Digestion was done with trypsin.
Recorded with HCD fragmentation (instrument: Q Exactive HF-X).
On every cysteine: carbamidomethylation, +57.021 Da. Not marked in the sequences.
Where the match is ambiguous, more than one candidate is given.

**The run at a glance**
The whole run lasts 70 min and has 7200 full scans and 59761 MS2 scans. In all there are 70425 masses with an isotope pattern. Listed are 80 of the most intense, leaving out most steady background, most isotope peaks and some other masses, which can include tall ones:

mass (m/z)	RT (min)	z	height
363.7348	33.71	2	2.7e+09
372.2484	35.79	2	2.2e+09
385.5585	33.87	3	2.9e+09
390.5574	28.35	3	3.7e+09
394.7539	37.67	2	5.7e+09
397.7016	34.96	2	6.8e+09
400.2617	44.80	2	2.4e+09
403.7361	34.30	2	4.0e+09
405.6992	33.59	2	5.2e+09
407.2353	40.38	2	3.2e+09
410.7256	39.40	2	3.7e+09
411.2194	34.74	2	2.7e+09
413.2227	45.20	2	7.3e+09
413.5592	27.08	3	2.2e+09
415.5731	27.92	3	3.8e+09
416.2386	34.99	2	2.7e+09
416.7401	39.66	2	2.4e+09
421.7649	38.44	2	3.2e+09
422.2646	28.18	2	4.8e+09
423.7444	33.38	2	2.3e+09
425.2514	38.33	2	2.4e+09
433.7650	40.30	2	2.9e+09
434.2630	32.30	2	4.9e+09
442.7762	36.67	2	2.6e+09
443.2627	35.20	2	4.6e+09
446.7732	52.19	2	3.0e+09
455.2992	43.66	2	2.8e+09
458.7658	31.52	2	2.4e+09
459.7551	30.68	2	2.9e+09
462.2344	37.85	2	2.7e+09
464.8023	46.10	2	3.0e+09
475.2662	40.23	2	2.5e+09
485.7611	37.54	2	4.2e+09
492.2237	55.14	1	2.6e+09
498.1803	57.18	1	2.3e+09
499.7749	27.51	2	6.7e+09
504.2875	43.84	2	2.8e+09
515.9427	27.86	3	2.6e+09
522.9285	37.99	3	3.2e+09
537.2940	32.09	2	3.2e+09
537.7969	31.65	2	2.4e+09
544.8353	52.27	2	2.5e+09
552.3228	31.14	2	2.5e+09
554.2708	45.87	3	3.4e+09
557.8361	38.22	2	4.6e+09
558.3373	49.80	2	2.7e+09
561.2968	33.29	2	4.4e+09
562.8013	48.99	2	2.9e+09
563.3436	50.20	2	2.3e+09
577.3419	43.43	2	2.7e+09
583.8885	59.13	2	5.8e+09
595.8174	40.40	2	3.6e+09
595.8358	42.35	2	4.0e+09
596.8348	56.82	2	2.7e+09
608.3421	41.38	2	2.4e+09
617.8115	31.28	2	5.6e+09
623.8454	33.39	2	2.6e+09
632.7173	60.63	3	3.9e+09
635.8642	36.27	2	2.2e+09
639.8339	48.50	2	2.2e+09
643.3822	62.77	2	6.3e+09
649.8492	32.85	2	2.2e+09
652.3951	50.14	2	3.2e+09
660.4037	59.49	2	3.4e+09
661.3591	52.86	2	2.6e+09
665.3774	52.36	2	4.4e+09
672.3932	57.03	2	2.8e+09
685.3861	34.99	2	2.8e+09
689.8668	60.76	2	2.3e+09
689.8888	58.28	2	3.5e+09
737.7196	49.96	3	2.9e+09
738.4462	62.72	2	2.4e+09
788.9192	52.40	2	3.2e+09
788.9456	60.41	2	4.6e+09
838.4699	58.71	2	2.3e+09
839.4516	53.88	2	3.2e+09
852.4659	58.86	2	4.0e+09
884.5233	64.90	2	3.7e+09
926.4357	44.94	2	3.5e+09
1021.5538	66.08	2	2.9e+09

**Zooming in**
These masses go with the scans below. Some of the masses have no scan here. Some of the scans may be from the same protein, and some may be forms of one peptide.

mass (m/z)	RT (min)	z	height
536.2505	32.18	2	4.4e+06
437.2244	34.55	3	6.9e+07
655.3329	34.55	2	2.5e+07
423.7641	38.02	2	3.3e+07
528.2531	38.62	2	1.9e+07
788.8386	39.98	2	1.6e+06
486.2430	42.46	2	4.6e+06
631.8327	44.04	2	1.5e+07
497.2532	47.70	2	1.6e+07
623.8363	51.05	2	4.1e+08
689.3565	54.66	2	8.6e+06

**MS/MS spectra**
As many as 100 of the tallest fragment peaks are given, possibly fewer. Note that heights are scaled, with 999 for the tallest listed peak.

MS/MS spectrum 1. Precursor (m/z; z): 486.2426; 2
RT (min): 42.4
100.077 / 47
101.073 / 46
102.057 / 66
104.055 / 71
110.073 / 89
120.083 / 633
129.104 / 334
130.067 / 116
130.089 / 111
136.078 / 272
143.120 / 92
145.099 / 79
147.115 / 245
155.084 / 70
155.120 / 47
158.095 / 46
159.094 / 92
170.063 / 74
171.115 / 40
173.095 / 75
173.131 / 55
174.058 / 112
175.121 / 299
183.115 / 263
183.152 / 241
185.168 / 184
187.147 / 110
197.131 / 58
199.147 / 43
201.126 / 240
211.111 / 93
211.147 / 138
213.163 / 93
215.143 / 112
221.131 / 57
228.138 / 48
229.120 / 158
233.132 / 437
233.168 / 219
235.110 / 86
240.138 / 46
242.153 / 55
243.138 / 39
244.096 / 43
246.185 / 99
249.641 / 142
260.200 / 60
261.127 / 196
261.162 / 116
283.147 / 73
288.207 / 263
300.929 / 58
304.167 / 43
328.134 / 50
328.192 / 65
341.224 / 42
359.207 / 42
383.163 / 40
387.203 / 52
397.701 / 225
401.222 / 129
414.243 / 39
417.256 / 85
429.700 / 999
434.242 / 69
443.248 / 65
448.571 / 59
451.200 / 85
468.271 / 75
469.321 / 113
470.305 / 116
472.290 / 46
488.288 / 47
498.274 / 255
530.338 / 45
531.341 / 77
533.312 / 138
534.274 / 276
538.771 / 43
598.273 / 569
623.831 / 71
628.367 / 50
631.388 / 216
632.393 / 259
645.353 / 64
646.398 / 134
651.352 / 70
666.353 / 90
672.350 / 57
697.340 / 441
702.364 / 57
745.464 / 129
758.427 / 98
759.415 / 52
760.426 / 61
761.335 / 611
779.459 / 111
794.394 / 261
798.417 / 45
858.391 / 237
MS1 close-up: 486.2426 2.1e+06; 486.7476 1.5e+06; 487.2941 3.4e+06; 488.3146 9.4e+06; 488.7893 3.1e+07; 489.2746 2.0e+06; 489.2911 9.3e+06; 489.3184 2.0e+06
Interpreted peaks: y1 175.12 | y2 304.17 | y3 451.20 | y4 598.27 | y5 761.34 | y6 858.39 | y6^2 429.70 | b2 211.15 | y1-NH3 158.10 | y3-CH4SO 387.20 | y4-CH4SO 534.27 | y5-CH4SO 697.34 | y6-CH4SO 794.39 | y6-CH4SO^2 397.70 | a2 183.15 | Imm-E 102.06 | Imm-M 104.06 | Imm-F 120.08 | Imm-Y 136.08
Interpretation: LPYFM[+15.9949]ER, probability 99%
Source protein: Octanoyl-[GcvH]:protein N-octanoyltransferase (lipL, A0A1D2LSS1)

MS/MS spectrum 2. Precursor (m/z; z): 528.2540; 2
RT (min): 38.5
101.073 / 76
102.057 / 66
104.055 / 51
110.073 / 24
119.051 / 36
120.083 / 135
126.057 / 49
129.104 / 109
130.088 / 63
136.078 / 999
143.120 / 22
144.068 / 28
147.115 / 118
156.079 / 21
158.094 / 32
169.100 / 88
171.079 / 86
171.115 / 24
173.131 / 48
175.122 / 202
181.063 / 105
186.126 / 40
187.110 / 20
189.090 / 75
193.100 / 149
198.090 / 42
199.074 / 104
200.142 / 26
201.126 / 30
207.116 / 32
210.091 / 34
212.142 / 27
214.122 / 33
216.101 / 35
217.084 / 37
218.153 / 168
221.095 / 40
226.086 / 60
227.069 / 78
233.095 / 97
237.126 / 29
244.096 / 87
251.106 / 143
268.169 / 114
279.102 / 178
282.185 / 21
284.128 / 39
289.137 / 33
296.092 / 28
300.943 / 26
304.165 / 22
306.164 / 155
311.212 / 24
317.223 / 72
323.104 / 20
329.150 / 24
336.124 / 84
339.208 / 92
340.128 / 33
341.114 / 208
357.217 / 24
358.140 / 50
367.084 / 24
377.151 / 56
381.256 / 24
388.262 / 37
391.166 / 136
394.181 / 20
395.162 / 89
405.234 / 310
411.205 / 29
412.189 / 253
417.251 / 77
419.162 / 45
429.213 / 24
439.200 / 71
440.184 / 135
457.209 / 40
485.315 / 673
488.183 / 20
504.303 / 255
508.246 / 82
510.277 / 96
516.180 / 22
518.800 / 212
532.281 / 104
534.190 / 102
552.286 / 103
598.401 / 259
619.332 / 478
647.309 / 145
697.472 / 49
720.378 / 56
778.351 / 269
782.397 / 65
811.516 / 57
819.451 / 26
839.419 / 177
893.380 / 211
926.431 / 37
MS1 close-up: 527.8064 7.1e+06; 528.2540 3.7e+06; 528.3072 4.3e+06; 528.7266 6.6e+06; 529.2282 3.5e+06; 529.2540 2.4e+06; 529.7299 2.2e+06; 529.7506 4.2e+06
Interpreted peaks: y1 175.12 | y2 306.16 | y3 405.23 | y4 504.30 | y5 619.33 | y6 782.40 | y7 839.42 | b2 217.08 | y1-NH3 158.09 | y2-NH3 289.14 | y7-H2O^2 411.21 | b2-H2O 199.07 | b4-H2O 419.16 | b5-H2O 534.19 | a1 102.06 | a2 189.09 | GYD internal 336.12 | Imm-M 104.06 | Imm-Y 136.08
Interpretation: ESGYDVVMR, probability 99%
Source protein: Octanoyl-[GcvH]:protein N-octanoyltransferase (lipL, A0A1D2LSS1)
Likely interfering peptide: QDNVIPAVAK/2 at m/z 527.81, with y1 147.12 | y2 218.15 | b2 244.10 | y3 317.22 | b3 358.14 | y4 388.26 | b4 457.21 | y5 485.32 | y6 598.40 | y7 697.47 | y8 811.52

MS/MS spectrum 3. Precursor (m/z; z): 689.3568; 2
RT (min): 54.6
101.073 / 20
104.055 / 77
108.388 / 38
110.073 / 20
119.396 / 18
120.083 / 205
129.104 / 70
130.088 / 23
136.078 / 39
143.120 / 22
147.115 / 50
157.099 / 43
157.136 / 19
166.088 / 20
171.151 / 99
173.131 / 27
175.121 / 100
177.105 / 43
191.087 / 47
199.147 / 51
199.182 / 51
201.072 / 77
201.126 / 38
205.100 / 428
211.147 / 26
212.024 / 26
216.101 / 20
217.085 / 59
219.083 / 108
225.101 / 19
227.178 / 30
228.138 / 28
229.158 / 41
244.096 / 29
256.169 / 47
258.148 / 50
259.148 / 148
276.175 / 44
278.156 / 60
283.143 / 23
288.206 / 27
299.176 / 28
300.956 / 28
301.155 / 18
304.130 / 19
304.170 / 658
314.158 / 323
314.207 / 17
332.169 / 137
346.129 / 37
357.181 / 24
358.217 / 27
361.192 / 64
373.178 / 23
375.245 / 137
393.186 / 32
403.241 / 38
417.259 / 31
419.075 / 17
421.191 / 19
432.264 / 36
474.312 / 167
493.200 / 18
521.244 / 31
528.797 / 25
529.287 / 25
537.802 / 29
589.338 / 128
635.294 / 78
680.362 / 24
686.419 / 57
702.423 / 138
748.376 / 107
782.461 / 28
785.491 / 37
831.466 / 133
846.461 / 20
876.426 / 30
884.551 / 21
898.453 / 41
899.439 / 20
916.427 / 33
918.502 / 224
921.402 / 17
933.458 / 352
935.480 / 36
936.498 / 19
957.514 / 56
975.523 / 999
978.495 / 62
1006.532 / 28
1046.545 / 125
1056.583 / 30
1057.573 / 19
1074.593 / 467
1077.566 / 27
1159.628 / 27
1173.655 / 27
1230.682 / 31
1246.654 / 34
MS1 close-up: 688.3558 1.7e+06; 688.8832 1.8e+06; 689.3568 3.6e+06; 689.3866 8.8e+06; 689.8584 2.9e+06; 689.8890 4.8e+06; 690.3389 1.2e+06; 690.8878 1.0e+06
Interpreted peaks: y1 147.12 | y2 278.16 | y3 393.19 | y4 521.24 | y5 635.29 | y6 748.38 | y8 933.46 | y9 1046.55 | y10 1159.63 | y11 1246.65 | b2 219.08 | b3 332.17 | y1-H2O 129.10 | y1-NH3 130.09 | y8-NH3 916.43 | b2-H2O 201.07 | b3-H2O 314.16 | a2 191.09 | a3 304.17 | LGQ internal 299.18 | Imm-Q 101.07 | Imm-M 104.06
Interpretation: MSLLGQLNQDMK, probability 99%
Source protein: GatB/YqeY domain-containing protein (yqeY, A0A1D2LUX2)
Likely interfering peptide: FGVVGSEIDSVIR/2 at m/z 689.39, with y1 175.12 | b2 205.10 | y2 288.21 | b4 403.24 | y4 474.31 | y5 589.34 | y6 702.42 | y7 831.47 | y8 918.50 | y9 975.52 | y10 1074.59 | y11 1173.66 | y12 1230.68

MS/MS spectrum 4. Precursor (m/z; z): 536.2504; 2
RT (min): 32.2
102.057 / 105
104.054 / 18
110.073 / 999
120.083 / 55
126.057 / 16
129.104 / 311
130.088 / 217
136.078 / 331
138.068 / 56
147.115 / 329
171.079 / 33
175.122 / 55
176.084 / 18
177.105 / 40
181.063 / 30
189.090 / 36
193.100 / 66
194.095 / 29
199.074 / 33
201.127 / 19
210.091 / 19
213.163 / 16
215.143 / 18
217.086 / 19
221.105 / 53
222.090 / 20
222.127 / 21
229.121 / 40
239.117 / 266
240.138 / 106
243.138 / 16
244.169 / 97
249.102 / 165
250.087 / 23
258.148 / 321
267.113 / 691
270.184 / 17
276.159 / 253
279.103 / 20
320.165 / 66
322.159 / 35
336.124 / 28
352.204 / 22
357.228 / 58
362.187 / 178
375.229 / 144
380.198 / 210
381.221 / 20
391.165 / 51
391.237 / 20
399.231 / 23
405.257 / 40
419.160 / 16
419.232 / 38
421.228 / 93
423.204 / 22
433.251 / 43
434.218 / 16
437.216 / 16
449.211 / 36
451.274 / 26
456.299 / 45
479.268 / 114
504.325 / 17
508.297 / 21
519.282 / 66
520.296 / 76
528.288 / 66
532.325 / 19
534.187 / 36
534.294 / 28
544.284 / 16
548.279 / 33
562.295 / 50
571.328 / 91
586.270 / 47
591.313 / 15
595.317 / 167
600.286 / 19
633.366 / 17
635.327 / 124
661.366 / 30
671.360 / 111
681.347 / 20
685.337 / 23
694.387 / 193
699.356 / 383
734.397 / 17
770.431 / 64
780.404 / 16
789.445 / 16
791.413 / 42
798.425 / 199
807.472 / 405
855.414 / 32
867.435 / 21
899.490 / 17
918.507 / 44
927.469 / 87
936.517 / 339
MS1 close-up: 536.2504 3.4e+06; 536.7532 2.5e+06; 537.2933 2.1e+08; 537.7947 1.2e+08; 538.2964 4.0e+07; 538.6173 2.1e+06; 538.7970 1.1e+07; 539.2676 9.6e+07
Against scan 2, this peptide measures about 15.99 Da heavier. Shared peaks include scan 2's b2 and y1. Moved by the same mass: that scan's y2 to 322.16, y3 to 421.23, y4 to 520.30, y5 to 635.33, y7 to 855.41.
Interpreted peaks: y1 175.12 | y2 322.16 | y3 421.23 | y4 520.30 | y5 635.33 | y7 855.41 | b2 217.09 | y3-CH4SO 357.23 | y4-CH4SO 456.30 | y5-CH4SO 571.33 | y6-CH4SO 734.40 | y7-CH4SO 791.41 | b2-H2O 199.07 | b4-H2O 419.16 | b5-H2O 534.19 | a1 102.06 | a2 189.09 | Imm-M 104.05 | Imm-Y 136.08
Interpretation: ESGYDVVM[+15.9949]R, probability 90%
Source protein: Octanoyl-[GcvH]:protein N-octanoyltransferase (lipL, A0A1D2LSS1)

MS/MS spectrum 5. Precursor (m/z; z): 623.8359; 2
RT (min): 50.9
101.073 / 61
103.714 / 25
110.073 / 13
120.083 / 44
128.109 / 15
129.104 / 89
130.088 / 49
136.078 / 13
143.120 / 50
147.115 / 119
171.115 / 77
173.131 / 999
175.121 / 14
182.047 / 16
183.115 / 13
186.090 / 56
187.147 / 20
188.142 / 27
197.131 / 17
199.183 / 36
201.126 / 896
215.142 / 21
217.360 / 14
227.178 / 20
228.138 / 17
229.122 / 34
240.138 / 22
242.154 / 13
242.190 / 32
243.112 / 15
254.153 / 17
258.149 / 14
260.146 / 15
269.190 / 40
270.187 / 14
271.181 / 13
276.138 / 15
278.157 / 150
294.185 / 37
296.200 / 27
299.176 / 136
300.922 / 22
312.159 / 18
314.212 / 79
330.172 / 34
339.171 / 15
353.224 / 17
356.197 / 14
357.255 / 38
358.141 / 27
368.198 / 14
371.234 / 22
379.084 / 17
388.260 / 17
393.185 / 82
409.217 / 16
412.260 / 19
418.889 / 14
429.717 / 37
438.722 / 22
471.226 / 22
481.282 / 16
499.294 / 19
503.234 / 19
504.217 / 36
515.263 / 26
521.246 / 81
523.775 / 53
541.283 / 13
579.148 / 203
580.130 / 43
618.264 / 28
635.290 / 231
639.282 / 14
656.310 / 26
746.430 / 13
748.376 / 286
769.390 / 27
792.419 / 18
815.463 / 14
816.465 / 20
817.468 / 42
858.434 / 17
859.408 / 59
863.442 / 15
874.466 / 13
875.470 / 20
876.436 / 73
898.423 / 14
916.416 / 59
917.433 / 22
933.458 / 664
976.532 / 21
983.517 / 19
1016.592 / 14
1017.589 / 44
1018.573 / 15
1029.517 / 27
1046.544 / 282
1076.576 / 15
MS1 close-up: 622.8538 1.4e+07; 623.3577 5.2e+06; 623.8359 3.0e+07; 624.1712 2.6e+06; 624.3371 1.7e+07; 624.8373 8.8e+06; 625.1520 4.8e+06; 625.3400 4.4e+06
Compared with scan 3, the neutral mass is about 131.04 Da lighter. Shared peaks include scan 3's y1, y2, y3, y4, y5, y6, y8 and y9. Shifted by that mass: that scan's b3 to 201.13 (b2 here).
Interpreted peaks: y1 147.12 | y2 278.16 | y3 393.19 | y4 521.25 | y5 635.29 | y6 748.38 | y7 876.44 | y7^2 438.72 | y8 933.46 | y9 1046.54 | y9^2 523.78 | b2 201.13 | b3 314.21 | b4 371.23 | b5 499.29 | y1-H2O 129.10 | y1-NH3 130.09 | y2-H2O 260.15 | y4-H2O 503.23 | y4-NH3 504.22 | y5-NH3 618.26 | y7-H2O 858.43 | y7-NH3 859.41 | y7-H2O^2 429.72 | y9-NH3 1029.52 | y9-NH3^2 515.26 | b2-H2O 183.12 | b3-H2O 296.20 | b4-H2O 353.22 | b5-H2O 481.28 | a2 173.13 | LG-CO internal 143.12 | LG internal 171.12 | GQ internal 186.09 | LL-CO internal 199.18 | LL internal 227.18 | LN internal 228.14 | QL internal 242.15 | NQ internal 243.11 | LGQ internal 299.18 | QLN internal 356.20 | NQD internal 358.14 | LLGQ internal 412.26 | LNQD internal 471.23 | Imm-Q 101.07
Interpretation: SLLGQLNQDMK, probability 99%
Source protein: GatB/YqeY domain-containing protein (yqeY, A0A1D2LUX2)

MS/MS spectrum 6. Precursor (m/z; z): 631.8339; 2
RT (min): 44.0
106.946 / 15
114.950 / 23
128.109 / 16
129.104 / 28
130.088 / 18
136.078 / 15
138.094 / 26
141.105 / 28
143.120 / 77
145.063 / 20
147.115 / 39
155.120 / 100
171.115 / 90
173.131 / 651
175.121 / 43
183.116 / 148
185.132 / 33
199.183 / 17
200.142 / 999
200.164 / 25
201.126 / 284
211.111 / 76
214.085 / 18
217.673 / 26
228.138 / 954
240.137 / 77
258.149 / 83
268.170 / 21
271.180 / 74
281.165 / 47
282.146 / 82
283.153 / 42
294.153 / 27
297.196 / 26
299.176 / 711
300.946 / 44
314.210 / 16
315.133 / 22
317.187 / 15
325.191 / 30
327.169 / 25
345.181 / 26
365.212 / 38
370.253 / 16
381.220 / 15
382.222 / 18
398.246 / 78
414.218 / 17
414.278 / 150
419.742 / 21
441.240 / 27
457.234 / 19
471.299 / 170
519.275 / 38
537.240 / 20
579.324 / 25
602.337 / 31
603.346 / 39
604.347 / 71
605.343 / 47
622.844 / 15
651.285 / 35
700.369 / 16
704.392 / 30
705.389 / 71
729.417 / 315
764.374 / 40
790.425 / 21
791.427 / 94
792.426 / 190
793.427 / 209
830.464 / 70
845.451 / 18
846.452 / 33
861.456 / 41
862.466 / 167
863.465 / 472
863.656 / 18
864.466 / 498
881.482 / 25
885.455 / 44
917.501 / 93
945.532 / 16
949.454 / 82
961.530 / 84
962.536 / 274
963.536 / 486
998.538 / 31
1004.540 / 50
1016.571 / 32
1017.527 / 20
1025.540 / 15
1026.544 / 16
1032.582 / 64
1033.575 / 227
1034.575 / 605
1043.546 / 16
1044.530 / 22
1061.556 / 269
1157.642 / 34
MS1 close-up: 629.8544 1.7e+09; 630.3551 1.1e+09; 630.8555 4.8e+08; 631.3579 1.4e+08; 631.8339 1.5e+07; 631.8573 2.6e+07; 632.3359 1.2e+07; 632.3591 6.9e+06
Relative to scan 5, the neutral mass is about 16.00 Da heavier. Recurring here: scan 5's b2, b3 and y1. Shifted by that mass: that scan's y2 to 294.15, y4 to 537.24, y5 to 651.29, y6 to 764.37, y8 to 949.45.
Interpreted peaks: y1 147.12 | y2 294.15 | y4 537.24 | y5 651.29 | y6 764.37 | y8 949.45 | b2 201.13 | b3 314.21 | y1-H2O 129.10 | y1-NH3 130.09 | y3-CH4SO 345.18 | y6-CH4SO 700.37 | y8-CH4SO 885.46 | y9-CH4SO 998.54 | y9-H2O 1044.53 | b2-H2O 183.12 | a2 173.13
Interpretation: SLLGQLNQDM[+15.9949]K, probability 90%
Source protein: GatB/YqeY domain-containing protein (yqeY, A0A1D2LUX2)

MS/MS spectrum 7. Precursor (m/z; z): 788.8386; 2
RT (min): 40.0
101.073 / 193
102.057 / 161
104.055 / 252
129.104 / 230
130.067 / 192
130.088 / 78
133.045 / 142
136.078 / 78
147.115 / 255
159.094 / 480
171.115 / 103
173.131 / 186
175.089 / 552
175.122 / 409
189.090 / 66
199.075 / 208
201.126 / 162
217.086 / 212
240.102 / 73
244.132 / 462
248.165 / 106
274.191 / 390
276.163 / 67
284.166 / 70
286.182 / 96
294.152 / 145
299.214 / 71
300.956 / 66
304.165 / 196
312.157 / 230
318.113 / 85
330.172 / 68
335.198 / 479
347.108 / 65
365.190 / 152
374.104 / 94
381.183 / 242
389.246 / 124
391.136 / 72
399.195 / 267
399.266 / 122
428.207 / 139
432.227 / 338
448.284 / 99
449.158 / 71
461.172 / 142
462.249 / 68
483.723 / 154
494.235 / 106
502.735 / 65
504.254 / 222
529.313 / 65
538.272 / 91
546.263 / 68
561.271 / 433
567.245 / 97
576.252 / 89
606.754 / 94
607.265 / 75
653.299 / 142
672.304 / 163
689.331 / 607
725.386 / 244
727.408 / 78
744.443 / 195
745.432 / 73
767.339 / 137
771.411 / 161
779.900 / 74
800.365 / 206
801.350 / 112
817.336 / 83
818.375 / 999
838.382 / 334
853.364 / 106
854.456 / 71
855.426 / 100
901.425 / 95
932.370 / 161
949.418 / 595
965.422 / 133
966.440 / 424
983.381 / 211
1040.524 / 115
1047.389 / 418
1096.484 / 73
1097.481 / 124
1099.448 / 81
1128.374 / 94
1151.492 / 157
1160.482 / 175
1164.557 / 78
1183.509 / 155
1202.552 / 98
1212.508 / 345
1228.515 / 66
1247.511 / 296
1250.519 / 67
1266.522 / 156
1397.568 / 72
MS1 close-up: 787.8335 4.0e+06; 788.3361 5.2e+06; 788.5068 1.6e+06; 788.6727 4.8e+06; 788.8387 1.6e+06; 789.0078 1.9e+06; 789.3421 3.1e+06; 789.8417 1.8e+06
Interpreted peaks: y1 147.12 | y2 294.15 | y3 365.19 | y4 494.24 | y6 817.34 | y7 932.37 | y8 1047.39 | y9 1160.48 | y10 1247.51 | b2 217.09 | b3 330.17 | y1-H2O 129.10 | y1-NH3 130.09 | y9-CH4SO 1096.48 | y10-CH4SO 1183.51 | b2-H2O 199.08 | b3-H2O 312.16 | b4-H2O 399.20 | a1 102.06 | a2 189.09 | Imm-M 104.06 | Imm-C(cam) 133.05 | Imm-Y 136.08
Interpretation: ESISIDDCYEAM[+15.9949]K, probability 99%
Source protein: Octanoyl-[GcvH]:protein N-octanoyltransferase (lipL, A0A1D2LSS1)
Likely interfering peptide: IGETHDGGAQMDWM[+15.9949]EQEQER/3 at m/z 788.34, with b2 171.12 | y1 175.12 | y2 304.17 | y3 432.23 | b5 538.27 | y4 561.27 | b6 653.30 | y5 689.33 | b8 767.34 | y6 818.38 | b9 838.38 | b10 966.44 | b11 1097.48 | y8 1151.49 | b12 1212.51 | y9 1266.52 | y10 1397.57

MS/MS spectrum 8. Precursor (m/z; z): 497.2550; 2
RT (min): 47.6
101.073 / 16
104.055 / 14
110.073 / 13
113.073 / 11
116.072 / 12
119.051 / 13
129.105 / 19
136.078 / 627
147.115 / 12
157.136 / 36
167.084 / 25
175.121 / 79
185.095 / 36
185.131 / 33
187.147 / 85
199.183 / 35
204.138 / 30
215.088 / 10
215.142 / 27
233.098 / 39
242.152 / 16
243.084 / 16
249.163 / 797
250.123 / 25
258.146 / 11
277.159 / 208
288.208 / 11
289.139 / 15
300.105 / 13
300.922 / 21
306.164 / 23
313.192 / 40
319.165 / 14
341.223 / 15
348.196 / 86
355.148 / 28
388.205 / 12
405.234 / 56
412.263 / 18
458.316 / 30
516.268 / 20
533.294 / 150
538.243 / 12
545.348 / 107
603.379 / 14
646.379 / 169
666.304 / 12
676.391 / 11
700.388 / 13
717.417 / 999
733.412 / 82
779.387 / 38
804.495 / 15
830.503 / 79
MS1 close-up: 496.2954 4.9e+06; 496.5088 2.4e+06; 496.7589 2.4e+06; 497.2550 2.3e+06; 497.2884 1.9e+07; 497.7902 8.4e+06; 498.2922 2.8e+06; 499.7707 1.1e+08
Interpreted peaks: y1 175.12 | y2 288.21 | y4 458.32 | y5 545.35 | y6 676.39 | y7 733.41 | b2-H2O 243.08 | b3-H2O 300.11 | a2 233.10 | Imm-M 104.06
Interpretation: EMGMSGLLR, probability 90%
Source protein: Octanoyl-[GcvH]:protein N-octanoyltransferase (lipL, A0A1D2LSS1)

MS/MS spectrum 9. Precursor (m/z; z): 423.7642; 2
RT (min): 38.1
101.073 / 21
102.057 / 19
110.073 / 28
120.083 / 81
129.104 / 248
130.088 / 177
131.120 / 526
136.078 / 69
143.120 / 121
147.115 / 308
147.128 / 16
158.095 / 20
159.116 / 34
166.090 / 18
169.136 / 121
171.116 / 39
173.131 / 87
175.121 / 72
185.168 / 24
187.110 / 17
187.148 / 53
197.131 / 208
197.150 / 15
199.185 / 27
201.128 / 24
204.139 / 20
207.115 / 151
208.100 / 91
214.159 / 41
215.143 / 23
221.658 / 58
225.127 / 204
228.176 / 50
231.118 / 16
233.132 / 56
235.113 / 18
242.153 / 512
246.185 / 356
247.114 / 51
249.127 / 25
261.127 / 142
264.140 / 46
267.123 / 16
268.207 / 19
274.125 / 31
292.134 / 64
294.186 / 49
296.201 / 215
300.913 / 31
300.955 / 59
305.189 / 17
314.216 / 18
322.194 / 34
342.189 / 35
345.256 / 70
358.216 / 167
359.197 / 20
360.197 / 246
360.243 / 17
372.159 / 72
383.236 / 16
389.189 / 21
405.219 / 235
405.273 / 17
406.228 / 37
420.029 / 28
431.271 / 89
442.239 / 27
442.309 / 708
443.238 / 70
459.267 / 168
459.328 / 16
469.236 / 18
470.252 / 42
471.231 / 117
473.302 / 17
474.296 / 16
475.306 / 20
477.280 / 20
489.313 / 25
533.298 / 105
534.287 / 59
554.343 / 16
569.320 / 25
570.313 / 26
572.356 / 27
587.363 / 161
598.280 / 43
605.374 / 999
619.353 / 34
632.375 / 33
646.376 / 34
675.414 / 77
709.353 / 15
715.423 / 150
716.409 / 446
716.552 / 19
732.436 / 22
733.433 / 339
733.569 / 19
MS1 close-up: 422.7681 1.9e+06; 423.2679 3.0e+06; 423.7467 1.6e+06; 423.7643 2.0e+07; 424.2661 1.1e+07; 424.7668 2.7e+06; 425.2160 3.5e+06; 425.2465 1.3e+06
Interpreted peaks: y1 147.12 | y2 246.19 | y3 345.26 | y4 442.31 | y4^2 221.66 | y5 605.37 | y6 733.43 | b2 242.15 | b3 405.22 | y1-H2O 129.10 | y1-NH3 130.09 | y2-H2O 228.18 | y6-NH3 716.41 | b2-NH3 225.13 | a2 214.16 | PV-CO internal 169.14 | PV internal 197.13 | YP-CO internal 233.13 | YP internal 261.13 | QY-CO internal 264.14 | QY internal 292.13 | PVV internal 296.20 | YPV internal 360.20 | QYP internal 389.19 | YPVV internal 459.27 | Imm-Q 101.07 | Imm-Y 136.08
Interpretation: IQYPVVK, probability 99%
Source protein: Octanoyl-[GcvH]:protein N-octanoyltransferase (lipL, A0A1D2LSS1)

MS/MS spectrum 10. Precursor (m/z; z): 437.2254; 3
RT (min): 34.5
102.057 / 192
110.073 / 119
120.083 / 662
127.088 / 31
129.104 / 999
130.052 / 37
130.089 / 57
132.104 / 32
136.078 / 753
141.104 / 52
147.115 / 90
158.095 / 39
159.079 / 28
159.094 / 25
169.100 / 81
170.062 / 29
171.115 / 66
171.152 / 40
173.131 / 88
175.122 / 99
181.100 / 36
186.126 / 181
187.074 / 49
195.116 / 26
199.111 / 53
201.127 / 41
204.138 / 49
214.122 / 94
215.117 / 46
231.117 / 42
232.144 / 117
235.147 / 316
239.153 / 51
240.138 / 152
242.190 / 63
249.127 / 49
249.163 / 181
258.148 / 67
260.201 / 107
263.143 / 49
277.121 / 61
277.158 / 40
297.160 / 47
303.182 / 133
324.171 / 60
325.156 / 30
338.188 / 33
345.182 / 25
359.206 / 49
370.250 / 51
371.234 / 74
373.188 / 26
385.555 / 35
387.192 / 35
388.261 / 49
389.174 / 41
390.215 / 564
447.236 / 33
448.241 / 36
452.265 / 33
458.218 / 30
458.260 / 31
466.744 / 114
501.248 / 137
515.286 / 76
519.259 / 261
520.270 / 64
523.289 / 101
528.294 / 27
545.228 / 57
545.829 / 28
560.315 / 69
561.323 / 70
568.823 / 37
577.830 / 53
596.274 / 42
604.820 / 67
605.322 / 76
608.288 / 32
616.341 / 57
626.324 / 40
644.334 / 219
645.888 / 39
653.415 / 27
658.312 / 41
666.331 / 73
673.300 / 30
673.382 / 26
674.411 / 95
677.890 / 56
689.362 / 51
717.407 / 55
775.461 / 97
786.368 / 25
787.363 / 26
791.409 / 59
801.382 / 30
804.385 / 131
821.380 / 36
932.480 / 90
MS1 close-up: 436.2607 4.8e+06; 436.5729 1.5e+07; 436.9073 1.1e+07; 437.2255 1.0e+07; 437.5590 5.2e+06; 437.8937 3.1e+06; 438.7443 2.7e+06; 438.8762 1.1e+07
Interpreted peaks: y1 175.12 | y2 232.14 | y3 303.18 | y4 390.22 | y5 519.26 | y6 666.33 | b2 258.15 | b3 345.18 | b5 515.29 | b6 644.33 | b7 791.41 | y1-NH3 158.10 | y2-NH3 215.12 | y4-NH3 373.19 | y5-H2O 501.25 | y6-NH3^2 325.16 | b2-H2O 240.14 | b6-H2O 626.32 | a6 616.34 | ESLG internal 387.19 | Imm-E 102.06 | Imm-F 120.08
Interpretation: KESLGEFESAGR, probability 99%
Source protein: GatB/YqeY domain-containing protein (yqeY, A0A1D2LUX2)

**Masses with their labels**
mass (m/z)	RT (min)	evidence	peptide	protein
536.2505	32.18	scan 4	ESGYDVVM[+15.9949]R	lipL
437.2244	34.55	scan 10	KESLGEFESAGR	yqeY
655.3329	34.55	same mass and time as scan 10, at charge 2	KESLGEFESAGR	yqeY
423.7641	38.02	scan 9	IQYPVVK	lipL
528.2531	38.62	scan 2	ESGYDVVMR	lipL
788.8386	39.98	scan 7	ESISIDDCYEAM[+15.9949]K	lipL
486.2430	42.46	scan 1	LPYFM[+15.9949]ER	lipL
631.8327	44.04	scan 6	SLLGQLNQDM[+15.9949]K	yqeY
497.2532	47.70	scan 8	EMGMSGLLR	lipL
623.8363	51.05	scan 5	SLLGQLNQDMK	yqeY
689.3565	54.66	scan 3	MSLLGQLNQDMK	yqeY

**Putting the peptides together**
- Scans 1, 2, 4, 7, 8 and 9: 5 peptides of Octanoyl-[GcvH]:protein N-octanoyltransferase (lipL, A0A1D2LSS1). These scans cover residues 41-49, 78-86, 111-123, 206-212 and 255-261 of its 272 residues.
- Scans 3, 5, 6 and 10: 3 peptides of GatB/YqeY domain-containing protein (yqeY, A0A1D2LUX2). These scans cover residues 1-12 and 61-72 of its 147 residues.